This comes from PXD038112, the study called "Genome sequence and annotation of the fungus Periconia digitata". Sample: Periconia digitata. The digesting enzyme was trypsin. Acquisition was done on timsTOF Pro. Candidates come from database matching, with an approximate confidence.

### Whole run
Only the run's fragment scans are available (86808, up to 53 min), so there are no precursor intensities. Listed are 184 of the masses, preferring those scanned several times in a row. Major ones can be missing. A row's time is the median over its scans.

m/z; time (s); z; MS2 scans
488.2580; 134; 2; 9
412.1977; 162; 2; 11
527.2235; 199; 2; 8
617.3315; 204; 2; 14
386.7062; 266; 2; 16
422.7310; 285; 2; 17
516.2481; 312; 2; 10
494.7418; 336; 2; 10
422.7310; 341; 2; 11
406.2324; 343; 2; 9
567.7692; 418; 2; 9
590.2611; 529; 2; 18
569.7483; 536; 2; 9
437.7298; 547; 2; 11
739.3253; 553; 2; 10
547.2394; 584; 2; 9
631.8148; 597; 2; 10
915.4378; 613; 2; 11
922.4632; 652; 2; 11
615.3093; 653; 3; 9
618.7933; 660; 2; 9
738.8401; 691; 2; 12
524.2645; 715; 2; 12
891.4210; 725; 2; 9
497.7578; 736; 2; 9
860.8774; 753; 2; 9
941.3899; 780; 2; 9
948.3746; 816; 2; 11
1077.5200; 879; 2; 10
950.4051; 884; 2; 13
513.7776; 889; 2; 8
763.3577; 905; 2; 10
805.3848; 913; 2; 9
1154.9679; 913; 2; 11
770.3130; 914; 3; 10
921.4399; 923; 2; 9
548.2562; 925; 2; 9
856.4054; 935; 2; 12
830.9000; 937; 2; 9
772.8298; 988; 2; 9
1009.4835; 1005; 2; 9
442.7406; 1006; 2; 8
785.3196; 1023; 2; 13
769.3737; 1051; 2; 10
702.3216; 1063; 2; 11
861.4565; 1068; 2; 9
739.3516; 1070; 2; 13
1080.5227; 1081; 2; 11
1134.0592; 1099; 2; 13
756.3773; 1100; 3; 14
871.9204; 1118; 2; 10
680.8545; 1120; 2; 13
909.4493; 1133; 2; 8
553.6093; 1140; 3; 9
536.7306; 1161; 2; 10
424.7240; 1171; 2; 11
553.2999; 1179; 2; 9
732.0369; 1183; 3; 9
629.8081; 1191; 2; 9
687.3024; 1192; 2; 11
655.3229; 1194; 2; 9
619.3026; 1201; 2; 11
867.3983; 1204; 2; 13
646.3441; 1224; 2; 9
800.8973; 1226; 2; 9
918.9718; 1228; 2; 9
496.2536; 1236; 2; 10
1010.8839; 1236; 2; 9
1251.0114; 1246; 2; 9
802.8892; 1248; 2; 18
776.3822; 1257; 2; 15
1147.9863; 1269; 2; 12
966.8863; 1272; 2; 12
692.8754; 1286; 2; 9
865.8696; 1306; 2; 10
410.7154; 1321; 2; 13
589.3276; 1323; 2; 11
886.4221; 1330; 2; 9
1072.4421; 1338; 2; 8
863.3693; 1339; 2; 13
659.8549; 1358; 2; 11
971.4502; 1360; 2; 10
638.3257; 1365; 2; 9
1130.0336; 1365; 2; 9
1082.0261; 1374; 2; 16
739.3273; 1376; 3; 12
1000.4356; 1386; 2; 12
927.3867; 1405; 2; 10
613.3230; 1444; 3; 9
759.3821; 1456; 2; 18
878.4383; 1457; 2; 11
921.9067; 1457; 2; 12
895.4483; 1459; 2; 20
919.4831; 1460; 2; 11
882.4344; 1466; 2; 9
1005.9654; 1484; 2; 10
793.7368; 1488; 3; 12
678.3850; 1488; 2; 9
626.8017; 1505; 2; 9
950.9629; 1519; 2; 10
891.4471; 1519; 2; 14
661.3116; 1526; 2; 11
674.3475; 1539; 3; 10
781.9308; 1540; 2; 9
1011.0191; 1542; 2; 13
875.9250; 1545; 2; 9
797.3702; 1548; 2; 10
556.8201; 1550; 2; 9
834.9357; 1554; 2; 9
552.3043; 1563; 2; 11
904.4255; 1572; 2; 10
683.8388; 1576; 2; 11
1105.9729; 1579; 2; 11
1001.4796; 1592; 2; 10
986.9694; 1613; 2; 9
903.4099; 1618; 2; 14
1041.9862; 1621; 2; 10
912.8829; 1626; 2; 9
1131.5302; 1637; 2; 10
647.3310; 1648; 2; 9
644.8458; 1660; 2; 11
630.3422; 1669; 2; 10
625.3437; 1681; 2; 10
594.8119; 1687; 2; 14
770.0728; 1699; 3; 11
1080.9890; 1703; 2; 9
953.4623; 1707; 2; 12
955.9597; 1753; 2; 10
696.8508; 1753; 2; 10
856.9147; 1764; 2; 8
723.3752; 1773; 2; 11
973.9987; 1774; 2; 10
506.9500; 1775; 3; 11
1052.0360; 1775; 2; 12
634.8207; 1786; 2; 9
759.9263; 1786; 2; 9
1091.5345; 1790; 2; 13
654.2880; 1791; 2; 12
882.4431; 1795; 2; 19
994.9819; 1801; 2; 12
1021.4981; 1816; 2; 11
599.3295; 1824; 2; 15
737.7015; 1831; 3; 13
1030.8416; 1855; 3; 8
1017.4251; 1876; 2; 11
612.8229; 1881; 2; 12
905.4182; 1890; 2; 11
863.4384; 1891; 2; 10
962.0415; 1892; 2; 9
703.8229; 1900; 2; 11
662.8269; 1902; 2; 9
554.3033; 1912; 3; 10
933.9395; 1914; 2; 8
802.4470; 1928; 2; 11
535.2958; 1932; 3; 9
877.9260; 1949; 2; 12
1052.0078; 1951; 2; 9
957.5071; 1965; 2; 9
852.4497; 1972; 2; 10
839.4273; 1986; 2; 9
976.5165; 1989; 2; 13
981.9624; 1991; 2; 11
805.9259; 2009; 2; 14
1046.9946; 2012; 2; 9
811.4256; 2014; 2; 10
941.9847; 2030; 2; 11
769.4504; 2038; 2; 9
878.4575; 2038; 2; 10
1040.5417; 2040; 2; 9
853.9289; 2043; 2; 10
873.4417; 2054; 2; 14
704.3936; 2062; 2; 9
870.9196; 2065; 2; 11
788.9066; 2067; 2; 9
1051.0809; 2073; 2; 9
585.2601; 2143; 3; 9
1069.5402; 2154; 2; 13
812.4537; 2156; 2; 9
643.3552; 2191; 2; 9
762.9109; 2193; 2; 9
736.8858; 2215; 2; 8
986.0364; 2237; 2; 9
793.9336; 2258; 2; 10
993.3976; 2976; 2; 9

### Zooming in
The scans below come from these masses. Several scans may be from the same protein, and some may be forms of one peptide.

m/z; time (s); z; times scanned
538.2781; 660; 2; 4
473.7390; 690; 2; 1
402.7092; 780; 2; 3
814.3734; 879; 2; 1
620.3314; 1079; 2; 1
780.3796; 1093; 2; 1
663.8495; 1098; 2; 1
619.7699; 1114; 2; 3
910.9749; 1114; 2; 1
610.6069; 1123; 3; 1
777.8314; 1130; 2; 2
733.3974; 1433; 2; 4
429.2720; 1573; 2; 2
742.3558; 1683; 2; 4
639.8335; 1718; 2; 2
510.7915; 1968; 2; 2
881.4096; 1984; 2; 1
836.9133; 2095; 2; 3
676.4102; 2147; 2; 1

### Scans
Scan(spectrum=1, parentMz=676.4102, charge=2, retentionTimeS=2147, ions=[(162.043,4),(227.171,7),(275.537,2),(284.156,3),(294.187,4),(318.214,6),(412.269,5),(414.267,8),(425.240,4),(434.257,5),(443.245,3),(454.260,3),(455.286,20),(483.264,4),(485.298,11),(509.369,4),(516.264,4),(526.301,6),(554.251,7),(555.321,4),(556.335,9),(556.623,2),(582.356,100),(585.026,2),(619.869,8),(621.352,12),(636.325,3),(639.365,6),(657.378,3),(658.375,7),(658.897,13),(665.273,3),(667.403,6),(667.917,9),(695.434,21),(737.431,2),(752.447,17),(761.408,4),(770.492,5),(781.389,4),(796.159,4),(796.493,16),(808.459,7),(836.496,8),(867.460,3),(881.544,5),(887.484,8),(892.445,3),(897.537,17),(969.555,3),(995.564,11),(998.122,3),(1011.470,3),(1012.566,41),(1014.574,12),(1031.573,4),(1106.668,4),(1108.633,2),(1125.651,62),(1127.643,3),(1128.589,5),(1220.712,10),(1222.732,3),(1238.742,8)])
Peak identities:
  227.17 b2
  414.27 y4
  443.25 internal-LIDT
  455.29 b4
  556.34 b5
  582.36 y6
  619.87 y12^2
  639.37 b6-H2O
  657.38 b6
  667.40 parent-H2O^2
  695.43 y7
  752.45 b7-H2O
  796.49 y8
  897.54 y9
  1012.57 y10
  1108.63 y11-NH3
  1125.65 y11
  1220.71 y12-H2O
  1238.74 y12
Call: LLIDTTIPAPLGK 99%

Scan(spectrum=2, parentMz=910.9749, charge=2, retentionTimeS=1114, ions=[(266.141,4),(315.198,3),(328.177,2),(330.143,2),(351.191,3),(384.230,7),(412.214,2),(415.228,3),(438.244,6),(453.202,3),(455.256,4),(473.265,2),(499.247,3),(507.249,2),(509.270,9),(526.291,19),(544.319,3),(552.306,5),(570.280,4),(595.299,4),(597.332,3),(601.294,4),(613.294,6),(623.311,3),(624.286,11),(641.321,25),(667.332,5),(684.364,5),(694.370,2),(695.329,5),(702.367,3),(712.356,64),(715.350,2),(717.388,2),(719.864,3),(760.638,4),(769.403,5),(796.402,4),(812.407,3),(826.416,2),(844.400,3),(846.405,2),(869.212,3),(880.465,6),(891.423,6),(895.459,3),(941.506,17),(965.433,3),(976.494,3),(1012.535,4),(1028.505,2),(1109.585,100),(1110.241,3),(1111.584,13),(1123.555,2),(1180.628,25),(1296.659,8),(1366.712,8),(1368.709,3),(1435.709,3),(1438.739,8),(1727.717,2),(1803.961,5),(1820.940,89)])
Peak identities:
  315.20 y3
  384.23 b4
  455.26 b5
  473.27 y5
  509.27 b6-NH3
  526.29 b6
  544.32 y6
  597.33 y7-H2O
  623.31 b7-H2O
  624.29 b7-NH3
  641.32 b7
  684.36 y8-H2O
  695.33 b8-NH3
  702.37 y8
  712.36 b8
  880.47 b10
  941.51 y11
  1012.54 y12
  1109.59 y13
  1180.63 y14
  1366.71 y16
  1435.71 b17
  1820.94 parent
Call: ANVVAADAPAPAASAASAPAK 99%

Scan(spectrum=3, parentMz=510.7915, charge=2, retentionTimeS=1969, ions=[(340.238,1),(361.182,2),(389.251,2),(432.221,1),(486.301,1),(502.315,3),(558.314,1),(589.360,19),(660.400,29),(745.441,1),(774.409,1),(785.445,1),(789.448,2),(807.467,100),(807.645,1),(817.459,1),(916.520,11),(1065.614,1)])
Peak identities:
  361.18 b3
  389.25 y3
  432.22 b4
  589.36 y5
  660.40 y6
  789.45 y7-H2O
  807.47 y7
Call: NVFASLLTR 99%

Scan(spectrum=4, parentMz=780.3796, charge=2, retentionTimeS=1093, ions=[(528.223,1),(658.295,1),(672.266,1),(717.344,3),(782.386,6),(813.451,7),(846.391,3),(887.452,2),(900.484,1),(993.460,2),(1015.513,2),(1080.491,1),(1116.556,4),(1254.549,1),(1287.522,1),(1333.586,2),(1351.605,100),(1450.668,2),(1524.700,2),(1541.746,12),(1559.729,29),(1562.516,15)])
Peak identities:
  528.22 b5-NH3
  813.45 y8
  900.48 y9
  1015.51 y10
  1116.56 y11
Call: QSDITDSPAAASIQR 90%

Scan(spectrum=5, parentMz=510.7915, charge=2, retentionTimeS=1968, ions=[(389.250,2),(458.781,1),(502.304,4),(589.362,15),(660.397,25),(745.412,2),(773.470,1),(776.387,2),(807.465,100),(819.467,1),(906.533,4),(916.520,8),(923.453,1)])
Same precursor as scan 3 and at about the same time. Recurring here: that scan's y3, y5, y6 and y7.
Peak identities:
  389.25 y3
  589.36 y5
  660.40 y6
  745.41 b7
  807.47 y7
  906.53 y8
Call: NVFASLLTR 99%

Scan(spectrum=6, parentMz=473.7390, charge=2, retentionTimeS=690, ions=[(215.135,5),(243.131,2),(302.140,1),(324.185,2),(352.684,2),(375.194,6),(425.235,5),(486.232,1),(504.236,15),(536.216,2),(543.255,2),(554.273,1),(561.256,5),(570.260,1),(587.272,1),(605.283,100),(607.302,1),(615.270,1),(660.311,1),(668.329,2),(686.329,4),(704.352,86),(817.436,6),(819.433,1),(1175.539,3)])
Peak identities:
  215.14 a2
  243.13 b2
  324.19 b3-H2O
  352.68 y6^2
  375.19 y3
  425.24 b4-H2O
  486.23 y4-H2O
  504.24 y4
  554.27 b5-H2O
  587.27 y5-H2O
  605.28 y5
  704.35 y6
  817.44 y7
Call: ELVTEAER 99%

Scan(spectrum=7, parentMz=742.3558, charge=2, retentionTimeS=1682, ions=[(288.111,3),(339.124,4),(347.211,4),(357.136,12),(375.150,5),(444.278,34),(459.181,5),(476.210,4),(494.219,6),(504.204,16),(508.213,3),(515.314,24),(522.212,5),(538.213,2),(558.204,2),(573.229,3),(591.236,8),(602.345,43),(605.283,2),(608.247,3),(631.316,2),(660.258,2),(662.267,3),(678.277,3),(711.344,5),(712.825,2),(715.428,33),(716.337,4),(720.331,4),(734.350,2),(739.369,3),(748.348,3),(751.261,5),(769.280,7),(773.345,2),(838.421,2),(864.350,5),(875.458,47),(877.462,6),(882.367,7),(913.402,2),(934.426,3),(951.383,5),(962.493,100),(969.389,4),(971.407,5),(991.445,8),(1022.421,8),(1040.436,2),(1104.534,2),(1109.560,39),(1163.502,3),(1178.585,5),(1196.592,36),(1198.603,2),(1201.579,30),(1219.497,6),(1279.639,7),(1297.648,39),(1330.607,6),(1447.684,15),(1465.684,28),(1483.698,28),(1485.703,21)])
Peak identities:
  357.14 b4-H2O
  375.15 b4
  444.28 y4
  494.22 a5
  504.20 b5-H2O
  515.31 y5
  522.21 b5
  591.24 b6-H2O
  602.35 y6
  715.43 y7
  751.26 b7-H2O
  769.28 b7
  864.35 b8-H2O
  875.46 y8
  882.37 b8
  951.38 b9-H2O
  962.49 y9
  969.39 b9
  1022.42 b10-H2O
  1040.44 b10
  1109.56 y10
  1178.59 y11-H2O
  1196.59 y11
  1279.64 y12-H2O
  1297.65 y12
  1483.70 parent
Call: DATSFSC(cam)ISAPTVK 99%

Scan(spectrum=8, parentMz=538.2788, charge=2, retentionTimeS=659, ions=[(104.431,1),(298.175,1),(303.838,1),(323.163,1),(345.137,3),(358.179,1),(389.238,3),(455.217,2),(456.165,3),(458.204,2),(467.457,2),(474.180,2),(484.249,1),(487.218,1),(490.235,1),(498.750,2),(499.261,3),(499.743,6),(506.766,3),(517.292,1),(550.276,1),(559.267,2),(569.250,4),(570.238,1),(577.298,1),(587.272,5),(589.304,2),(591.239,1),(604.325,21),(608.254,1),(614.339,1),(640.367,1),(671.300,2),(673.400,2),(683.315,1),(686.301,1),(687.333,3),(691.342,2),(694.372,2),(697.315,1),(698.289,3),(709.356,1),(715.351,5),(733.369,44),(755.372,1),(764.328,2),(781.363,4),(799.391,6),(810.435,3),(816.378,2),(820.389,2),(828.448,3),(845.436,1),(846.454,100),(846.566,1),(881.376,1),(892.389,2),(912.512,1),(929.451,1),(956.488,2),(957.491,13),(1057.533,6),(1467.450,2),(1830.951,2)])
Peak identities:
  345.14 internal-ESQ
  358.18 y6-H2O^2
  389.24 y3
  455.22 b4-NH3
  474.18 internal-ESQE
  517.29 y4
  559.27 b5
  604.33 y5
  687.33 b6
  715.35 y6-H2O
  733.37 y6
  816.38 b7
  828.45 y7-H2O
  846.45 y7
  929.45 b8
  956.49 y8-H2O
  957.49 y8-NH3
Call: TQIESQEIK 99%

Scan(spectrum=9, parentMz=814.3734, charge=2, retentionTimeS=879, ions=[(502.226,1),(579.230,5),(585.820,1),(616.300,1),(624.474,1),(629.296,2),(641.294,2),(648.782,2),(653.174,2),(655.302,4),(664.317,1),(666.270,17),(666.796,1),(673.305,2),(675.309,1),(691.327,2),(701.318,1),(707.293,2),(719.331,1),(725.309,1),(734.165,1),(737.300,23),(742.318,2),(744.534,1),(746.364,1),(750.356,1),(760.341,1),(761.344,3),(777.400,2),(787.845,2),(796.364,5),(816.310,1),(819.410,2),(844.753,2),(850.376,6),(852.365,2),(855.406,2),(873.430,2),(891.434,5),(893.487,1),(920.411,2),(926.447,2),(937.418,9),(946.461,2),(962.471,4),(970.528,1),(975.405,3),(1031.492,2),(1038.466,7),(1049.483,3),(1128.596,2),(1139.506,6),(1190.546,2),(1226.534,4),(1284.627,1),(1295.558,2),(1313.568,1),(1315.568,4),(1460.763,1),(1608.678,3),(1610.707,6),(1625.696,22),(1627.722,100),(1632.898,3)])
Peak identities:
  579.23 y5
  648.78 y13-NH3^2
  666.27 y6
  673.31 b8-H2O
  691.33 b8
  737.30 y7
  760.34 b9-H2O
  850.38 y8
  873.43 b10-H2O
  891.43 b10
  937.42 y9
  962.47 b11
  1031.49 b12-H2O
  1038.47 y10
  1049.48 b12
  1139.51 y11
  1226.53 y12
  1295.56 y13-H2O
  1313.57 y13
  1627.72 parent
Call: GGLSSSTTSIASSSDDR 99%

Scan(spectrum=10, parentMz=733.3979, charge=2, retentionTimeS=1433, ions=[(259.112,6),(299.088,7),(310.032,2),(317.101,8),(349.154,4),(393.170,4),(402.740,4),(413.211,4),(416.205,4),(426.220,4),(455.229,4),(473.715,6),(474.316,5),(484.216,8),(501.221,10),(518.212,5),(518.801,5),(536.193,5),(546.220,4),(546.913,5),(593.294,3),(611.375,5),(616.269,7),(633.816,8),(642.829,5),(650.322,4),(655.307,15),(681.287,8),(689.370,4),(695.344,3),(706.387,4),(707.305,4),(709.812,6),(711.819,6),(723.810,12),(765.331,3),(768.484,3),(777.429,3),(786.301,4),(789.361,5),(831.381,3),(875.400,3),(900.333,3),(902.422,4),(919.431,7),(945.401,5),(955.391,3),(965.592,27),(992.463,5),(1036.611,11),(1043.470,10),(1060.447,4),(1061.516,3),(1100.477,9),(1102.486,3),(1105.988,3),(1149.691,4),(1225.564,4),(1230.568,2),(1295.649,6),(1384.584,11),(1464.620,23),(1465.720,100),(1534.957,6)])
Peak identities:
  317.10 b3
  474.32 y4
  501.22 b5
  518.80 y10^2
  611.38 y5
  965.59 y9
  992.46 b10
  1036.61 y10
  1149.69 y11
Call: DNSLAPTGVHTIIK 90%

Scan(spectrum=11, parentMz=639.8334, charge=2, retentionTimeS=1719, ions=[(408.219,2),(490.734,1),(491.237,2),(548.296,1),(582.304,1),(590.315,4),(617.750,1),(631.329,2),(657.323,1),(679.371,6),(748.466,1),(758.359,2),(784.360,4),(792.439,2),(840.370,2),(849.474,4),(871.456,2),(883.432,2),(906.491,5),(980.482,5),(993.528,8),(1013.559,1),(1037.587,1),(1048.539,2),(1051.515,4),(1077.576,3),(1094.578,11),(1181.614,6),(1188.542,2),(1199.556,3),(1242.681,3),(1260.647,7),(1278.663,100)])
Peak identities:
  408.22 y4
  582.30 y13-H2O^2
  631.33 parent-NH3^2
  657.32 b8
  679.37 y7
  758.36 b9
  792.44 y8
  849.47 y9
  871.46 b10
  906.49 y10
  993.53 y11
  1094.58 y12
  1181.61 y13
  1278.66 parent
Call: PSTSGGIGTLFGGK 99%

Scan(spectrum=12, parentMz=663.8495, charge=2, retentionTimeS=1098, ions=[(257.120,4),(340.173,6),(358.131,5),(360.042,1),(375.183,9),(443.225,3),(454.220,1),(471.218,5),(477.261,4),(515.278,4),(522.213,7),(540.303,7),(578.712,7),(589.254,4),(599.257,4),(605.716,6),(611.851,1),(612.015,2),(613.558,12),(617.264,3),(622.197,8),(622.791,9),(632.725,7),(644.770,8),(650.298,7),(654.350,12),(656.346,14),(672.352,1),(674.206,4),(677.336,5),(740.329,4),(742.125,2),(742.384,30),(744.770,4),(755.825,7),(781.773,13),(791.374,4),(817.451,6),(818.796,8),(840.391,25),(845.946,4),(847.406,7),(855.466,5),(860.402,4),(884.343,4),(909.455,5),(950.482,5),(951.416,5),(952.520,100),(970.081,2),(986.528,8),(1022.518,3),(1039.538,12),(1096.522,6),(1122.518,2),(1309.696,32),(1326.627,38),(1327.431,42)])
Peak identities:
  375.18 b4
  654.35 b7-H2O
  672.35 b7
  742.38 y7
  855.47 y8
  950.48 b10-H2O
  952.52 y9
  1022.52 y10-NH3
  1039.54 y10
Call: SSISPLSPAQPSR 85%

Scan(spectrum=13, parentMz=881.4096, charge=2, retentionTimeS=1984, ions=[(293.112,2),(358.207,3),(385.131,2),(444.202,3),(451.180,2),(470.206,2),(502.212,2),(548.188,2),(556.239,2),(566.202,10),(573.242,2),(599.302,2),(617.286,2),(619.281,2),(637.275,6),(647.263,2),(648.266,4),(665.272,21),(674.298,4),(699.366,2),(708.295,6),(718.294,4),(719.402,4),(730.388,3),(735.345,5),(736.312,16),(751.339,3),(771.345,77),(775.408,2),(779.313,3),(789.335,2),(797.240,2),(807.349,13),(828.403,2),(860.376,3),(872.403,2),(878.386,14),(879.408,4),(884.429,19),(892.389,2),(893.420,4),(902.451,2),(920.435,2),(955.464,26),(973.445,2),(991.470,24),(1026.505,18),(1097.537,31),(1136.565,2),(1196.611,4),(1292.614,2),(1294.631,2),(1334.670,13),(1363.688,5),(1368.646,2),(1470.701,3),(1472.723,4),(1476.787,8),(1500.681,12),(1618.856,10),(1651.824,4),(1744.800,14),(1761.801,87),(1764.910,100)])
Peak identities:
  293.11 b2
  451.18 b4
  470.21 y3
  548.19 b5-H2O
  566.20 b5
  647.26 b6-H2O
  665.27 b6
  674.30 y5
  718.29 b7-H2O
  735.35 y14^2
  736.31 b7
  771.35 y6
  789.34 b8-H2O
  807.35 b8
  860.38 b9-H2O
  872.40 parent-H2O^2
  878.39 b9
  884.43 y7
  955.46 y8
  973.45 b10-H2O
  991.47 b10
  1026.51 y9
  1097.54 y10
  1196.61 y11
  1292.61 b13
  1368.65 y13
  1761.80 parent
Call: YETGDVAAALPGFYC(cam)K 99%

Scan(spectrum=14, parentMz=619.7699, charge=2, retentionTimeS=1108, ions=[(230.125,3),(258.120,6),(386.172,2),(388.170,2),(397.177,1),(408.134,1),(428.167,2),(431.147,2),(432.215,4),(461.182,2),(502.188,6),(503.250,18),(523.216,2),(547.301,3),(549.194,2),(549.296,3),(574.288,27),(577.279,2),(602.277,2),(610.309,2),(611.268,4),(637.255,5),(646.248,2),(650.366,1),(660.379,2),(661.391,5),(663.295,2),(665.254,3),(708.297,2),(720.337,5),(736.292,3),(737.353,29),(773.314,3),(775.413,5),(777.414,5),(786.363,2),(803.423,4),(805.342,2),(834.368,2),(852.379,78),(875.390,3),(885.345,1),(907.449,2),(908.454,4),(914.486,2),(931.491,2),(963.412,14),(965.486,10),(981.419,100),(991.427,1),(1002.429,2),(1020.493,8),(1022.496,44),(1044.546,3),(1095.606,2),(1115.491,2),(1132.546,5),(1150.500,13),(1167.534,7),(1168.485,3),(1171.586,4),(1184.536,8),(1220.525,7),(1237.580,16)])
Peak identities:
  230.13 a2
  258.12 b2
  408.13 internal-EDY
  432.22 y3
  502.19 b4
  503.25 y4
  574.29 y5
  611.27 parent-NH3^2
  637.26 a5
  665.25 b5
  708.30 a6
  720.34 y6-NH3
  736.29 b6
  737.35 y6
  834.37 y7-H2O
  852.38 y7
  963.41 y8-H2O
  981.42 y8
Call: AWEDYAAQER 99%

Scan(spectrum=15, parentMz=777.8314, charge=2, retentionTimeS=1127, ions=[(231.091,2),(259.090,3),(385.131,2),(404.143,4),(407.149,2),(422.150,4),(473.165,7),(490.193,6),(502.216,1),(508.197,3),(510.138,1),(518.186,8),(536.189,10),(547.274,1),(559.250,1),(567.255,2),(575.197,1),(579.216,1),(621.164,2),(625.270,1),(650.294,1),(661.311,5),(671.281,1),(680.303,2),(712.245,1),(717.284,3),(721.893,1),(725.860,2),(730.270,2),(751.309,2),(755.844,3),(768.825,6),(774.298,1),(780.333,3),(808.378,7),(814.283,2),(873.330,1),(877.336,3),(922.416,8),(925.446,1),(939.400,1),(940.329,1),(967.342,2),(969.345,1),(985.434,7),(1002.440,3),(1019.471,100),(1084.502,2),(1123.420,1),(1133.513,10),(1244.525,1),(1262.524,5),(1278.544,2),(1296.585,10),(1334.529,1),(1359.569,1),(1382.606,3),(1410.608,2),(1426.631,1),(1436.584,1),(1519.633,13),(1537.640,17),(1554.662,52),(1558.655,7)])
Peak identities:
  231.09 a2
  259.09 b2
  404.14 b3-H2O
  422.15 b3
  508.20 a4
  518.19 b4-H2O
  536.19 b4
  547.27 y5
  567.26 y10^2
  661.31 y6
  730.27 b6-NH3
  768.83 parent-H2O^2
  808.38 y7
  877.34 b7-NH3
  922.42 y8
  1002.44 y9-NH3
  1019.47 y9
  1123.42 b9
  1133.51 y10
  1278.54 y11-H2O
  1296.59 y11
  1554.66 parent
Call: EEYNPNFNDEGVK 99%

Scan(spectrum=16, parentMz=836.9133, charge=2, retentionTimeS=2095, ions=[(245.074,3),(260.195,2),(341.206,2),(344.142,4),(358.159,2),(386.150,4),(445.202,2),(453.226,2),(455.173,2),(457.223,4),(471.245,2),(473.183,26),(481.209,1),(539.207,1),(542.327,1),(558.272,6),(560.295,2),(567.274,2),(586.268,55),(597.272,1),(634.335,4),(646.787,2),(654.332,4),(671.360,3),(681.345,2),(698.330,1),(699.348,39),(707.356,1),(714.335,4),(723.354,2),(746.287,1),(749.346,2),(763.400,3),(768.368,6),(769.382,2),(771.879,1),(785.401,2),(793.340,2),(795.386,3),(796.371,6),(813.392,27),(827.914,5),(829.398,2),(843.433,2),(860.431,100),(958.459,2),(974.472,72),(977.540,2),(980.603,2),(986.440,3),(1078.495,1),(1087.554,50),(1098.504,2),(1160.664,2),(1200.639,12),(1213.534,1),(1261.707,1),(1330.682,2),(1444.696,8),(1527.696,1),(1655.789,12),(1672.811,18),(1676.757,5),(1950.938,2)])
Peak identities:
  245.07 internal-DE
  260.20 y2
  344.14 b3
  358.16 internal-LDE
  455.17 b4-H2O
  473.18 b4
  558.27 a5
  586.27 b5
  634.34 y6
  671.36 a6
  681.35 b6-H2O
  699.35 b6
  714.34 y13-NH3^2
  785.40 a7
  795.39 b7-H2O
  796.37 b7-NH3
  813.39 b7
  827.91 parent-H2O^2
  860.43 y8
  974.47 y9
  1087.55 y10
  1200.64 y11
  1444.70 y13
  1672.81 parent
Call: DLDEILNPESESAIK 99%

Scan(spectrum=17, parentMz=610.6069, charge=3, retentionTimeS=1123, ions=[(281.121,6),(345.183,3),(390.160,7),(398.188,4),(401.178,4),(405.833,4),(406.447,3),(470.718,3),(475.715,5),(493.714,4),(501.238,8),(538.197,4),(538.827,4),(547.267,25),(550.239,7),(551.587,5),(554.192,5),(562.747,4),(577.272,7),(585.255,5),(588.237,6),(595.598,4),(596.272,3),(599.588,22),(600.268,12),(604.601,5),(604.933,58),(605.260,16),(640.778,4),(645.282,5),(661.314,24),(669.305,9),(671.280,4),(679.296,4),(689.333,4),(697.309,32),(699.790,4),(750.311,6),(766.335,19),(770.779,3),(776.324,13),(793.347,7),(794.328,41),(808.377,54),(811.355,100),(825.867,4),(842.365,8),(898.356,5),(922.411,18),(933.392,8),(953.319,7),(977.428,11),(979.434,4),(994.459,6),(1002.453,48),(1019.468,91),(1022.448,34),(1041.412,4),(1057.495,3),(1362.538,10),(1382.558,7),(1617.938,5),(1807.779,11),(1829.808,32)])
Compared with scan 15, this peptide measures about 275.15 Da heavier. Shared peaks include that scan's y5, y6, y7, y8 and y9. Moved by the same mass: scan 15's b3 to 697.31 (b5 here), b4 to 811.36 (b6 here).
Peak identities:
  501.24 y9-H2O^2
  547.27 y5
  585.26 b9^2
  588.24 internal-PNFND
  604.60 parent-H2O^3
  604.93 parent-NH3^3
  661.31 y6
  679.30 b5-H2O
  697.31 b5
  699.79 b11^2
  793.35 b6-H2O
  794.33 b6-NH3
  808.38 y7
  811.36 b6
  842.37 b14^2
  922.41 y8
  994.46 a8
  1002.45 y9-NH3
  1019.47 y9
  1022.45 b8
  1829.81 parent
Call: FKEEYNPNFNDEGVK 99%

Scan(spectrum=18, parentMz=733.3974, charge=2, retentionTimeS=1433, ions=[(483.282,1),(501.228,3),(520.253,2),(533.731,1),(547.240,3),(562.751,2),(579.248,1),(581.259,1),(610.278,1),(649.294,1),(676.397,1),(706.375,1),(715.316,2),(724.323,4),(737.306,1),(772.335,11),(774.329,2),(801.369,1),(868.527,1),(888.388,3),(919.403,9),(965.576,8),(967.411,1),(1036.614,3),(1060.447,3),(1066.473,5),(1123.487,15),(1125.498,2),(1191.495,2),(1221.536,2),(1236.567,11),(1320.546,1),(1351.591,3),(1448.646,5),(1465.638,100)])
Same precursor as scan 10 and at about the same time. Shared peaks include scan 10's b5, y9 and y10.
Peak identities:
  501.23 b5
  581.26 b6-NH3
  868.53 y8
  965.58 y9
  1036.61 y10
Call: DNSLAPTGVHTIIK 60%
Looks chimeric with: GGDLGFFGHGDMQK [z=2] - y6 715.32, y7 772.34, y8 919.40, b11 1060.45, y9 1066.47, b12 1191.50

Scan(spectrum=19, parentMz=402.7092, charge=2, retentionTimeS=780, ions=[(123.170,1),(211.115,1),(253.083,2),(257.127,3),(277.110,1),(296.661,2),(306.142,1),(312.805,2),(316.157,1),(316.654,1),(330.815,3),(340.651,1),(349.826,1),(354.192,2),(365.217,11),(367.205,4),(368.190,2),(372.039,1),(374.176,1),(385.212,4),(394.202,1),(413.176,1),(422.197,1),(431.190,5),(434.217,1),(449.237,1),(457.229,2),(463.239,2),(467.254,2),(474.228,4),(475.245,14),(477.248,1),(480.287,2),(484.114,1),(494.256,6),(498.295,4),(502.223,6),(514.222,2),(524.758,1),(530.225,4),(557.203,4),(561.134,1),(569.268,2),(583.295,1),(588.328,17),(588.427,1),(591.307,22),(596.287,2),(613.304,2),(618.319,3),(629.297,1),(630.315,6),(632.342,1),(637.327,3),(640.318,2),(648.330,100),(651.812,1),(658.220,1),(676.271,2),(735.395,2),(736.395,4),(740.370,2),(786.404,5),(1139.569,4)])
Peak identities:
  316.16 y6-NH3^2
  365.22 y3
  394.20 parent-NH3^2
  422.20 b5-H2O
  431.19 internal-GPEF
  494.26 y4
  569.27 b6-H2O
  591.31 y5
  630.32 y6-H2O
  640.32 b7-H2O
  648.33 y6
Call: GVGPEFAK 90%

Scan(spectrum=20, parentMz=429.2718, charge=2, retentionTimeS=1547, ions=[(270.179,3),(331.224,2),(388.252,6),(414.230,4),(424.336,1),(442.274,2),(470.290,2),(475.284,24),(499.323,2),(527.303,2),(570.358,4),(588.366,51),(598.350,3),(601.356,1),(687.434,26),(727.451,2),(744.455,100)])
Peak identities:
  270.18 b3
  388.25 y4
  470.29 b5
  475.28 y5
  570.36 y6-H2O
  588.37 y6
  687.43 y7
  744.46 y8
Call: LGVLSGLAK 99%

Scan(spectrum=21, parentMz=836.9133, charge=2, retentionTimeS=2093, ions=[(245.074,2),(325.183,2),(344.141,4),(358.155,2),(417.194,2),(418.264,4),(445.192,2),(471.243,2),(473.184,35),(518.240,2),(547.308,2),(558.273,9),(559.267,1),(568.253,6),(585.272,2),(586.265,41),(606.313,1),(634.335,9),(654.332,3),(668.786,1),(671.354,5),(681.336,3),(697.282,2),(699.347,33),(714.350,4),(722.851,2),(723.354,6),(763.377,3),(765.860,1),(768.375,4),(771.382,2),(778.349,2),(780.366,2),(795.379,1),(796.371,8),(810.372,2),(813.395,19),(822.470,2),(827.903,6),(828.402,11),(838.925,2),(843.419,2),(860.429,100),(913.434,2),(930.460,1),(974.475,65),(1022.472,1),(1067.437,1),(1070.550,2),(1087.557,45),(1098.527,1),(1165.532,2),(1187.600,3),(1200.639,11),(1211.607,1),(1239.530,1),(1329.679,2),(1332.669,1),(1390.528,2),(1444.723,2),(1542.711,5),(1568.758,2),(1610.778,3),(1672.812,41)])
Same precursor as scan 16 and at about the same time. Shared peaks include that scan's b6, b7, y6, y8, y9, y10, y11 and y13.
Peak identities:
  245.07 internal-DE
  325.18 internal-LNP
  344.14 b3
  358.16 internal-LDE
  418.26 y4
  445.19 a4
  471.24 internal-LDEI
  473.18 b4
  547.31 y5
  558.27 a5
  568.25 b5-H2O
  586.27 b5
  634.34 y6
  671.35 a6
  681.34 b6-H2O
  699.35 b6
  714.35 y13-NH3^2
  722.85 y13^2
  763.38 y7
  795.38 b7-H2O
  796.37 b7-NH3
  813.40 b7
  827.90 parent-H2O^2
  828.40 parent-NH3^2
  843.42 y8-NH3
  860.43 y8
  974.48 y9
  1022.47 b9-NH3
  1070.55 y10-NH3
  1087.56 y10
  1200.64 y11
  1329.68 y12
  1444.72 y13
  1672.81 parent
Call: DLDEILNPESESAIK 99%

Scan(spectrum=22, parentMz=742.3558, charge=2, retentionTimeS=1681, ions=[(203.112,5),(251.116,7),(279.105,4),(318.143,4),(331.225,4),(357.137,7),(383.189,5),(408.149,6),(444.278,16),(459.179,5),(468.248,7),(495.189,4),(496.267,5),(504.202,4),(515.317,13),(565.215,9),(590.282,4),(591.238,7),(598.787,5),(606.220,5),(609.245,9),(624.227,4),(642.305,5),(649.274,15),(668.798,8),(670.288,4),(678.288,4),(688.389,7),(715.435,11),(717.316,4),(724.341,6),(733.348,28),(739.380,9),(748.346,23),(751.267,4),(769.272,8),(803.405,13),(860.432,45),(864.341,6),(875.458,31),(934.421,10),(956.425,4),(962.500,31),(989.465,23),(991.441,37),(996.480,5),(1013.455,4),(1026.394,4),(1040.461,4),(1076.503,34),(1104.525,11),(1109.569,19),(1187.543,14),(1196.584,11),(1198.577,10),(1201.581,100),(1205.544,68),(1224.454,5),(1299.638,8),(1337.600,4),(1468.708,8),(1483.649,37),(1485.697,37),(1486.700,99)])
The same precursor as scan 7 and at about the same time. Recurring here: that scan's b7, y4, y5, y7, y8, y9, y10 and y11.
Peak identities:
  357.14 b4-H2O
  444.28 y4
  504.20 b5-H2O
  515.32 y5
  590.28 y11-NH3^2
  591.24 b6-H2O
  609.25 b6
  715.44 y7
  733.35 parent-H2O^2
  751.27 b7-H2O
  769.27 b7
  864.34 b8-H2O
  875.46 y8
  962.50 y9
  1109.57 y10
  1196.58 y11
  1337.60 b13
Call: DATSFSC(cam)ISAPTVK 99%

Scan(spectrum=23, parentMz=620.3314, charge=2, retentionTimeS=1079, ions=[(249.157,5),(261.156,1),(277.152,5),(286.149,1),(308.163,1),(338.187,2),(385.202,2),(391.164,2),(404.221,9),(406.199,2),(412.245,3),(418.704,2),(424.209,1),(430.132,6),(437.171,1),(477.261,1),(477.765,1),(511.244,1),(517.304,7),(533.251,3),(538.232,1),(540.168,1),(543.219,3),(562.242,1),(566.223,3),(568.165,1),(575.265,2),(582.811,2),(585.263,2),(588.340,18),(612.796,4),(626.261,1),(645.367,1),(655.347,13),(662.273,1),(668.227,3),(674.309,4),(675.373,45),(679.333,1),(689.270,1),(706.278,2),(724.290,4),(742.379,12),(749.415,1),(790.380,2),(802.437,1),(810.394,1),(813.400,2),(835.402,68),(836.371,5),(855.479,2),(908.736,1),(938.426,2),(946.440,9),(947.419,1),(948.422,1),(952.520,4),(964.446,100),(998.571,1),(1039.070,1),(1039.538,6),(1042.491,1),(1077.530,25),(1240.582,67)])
Compared with scan 12, the neutral mass is about 87.04 Da lighter. The peaks in common include scan 12's y7, y8, y9 and y10.
Peak identities:
  385.20 b4
  655.35 y6
  742.38 y7
  855.48 y8
  952.52 y9
  1039.54 y10
Call: SISPLSPAQPSR 55%

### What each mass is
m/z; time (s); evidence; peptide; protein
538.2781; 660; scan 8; TQIESQEIK; Glucosidase 2 subunit beta (A0A9W4USI1)
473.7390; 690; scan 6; ELVTEAER; Glucosidase 2 subunit beta (A0A9W4USI1)
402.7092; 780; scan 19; GVGPEFAK; Glucosidase 2 subunit beta (A0A9W4USI1)
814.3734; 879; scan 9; GGLSSSTTSIASSSDDR; VASt domain-containing protein (A0A9W4XTE6)
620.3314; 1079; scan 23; SISPLSPAQPSR (uncertain); Glucosidase 2 subunit beta (A0A9W4USI1), if the peptide is right
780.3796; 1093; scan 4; QSDITDSPAAASIQR; VASt domain-containing protein (A0A9W4XTE6)
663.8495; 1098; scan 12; SSISPLSPAQPSR; Glucosidase 2 subunit beta (A0A9W4USI1)
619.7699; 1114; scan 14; AWEDYAAQER; Glucosidase 2 subunit beta (A0A9W4USI1)
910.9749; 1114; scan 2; ANVVAADAPAPAASAASAPAK; VASt domain-containing protein (A0A9W4XTE6)
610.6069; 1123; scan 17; FKEEYNPNFNDEGVK; Glucosidase 2 subunit beta (A0A9W4USI1)
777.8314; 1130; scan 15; EEYNPNFNDEGVK; Glucosidase 2 subunit beta (A0A9W4USI1)
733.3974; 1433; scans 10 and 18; DNSLAPTGVHTIIK; VASt domain-containing protein (A0A9W4XTE6)
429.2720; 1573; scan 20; LGVLSGLAK; Glucosidase 2 subunit beta (A0A9W4USI1)
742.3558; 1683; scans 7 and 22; DATSFSC(cam)ISAPTVK; Glucosidase 2 subunit beta (A0A9W4USI1)
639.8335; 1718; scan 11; PSTSGGIGTLFGGK; VASt domain-containing protein (A0A9W4XTE6)
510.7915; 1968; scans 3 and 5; NVFASLLTR; VASt domain-containing protein (A0A9W4XTE6)
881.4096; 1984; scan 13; YETGDVAAALPGFYC(cam)K; Glucosidase 2 subunit beta (A0A9W4USI1)
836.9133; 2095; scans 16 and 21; DLDEILNPESESAIK; Glucosidase 2 subunit beta (A0A9W4USI1)
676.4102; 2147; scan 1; LLIDTTIPAPLGK; VASt domain-containing protein (A0A9W4XTE6)

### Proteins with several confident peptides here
- Scans 1, 2, 3, 4, 5, 9, 10 and 11: 7 peptides of VASt domain-containing protein (PDIGIT_LOCUS10057, A0A9W4XTE6). These scans cover residues 22-52, 254-267, 562-576, 725-733, 879-891 and 1066-1086 of its 1239 residues. Scan 18 may belong here too.
- Scans 6, 7, 8, 12, 13, 14, 15, 16, 17, 19, 20, 21 and 22: 11 peptides of Glucosidase 2 subunit beta (PDIGIT_LOCUS13337, A0A9W4USI1). These scans cover residues 71-78, 82-95, 121-149, 219-226, 240-248, 277-285, 319-333, 338-347 and 357-371 of its 605 residues. Scan 23 may belong here too.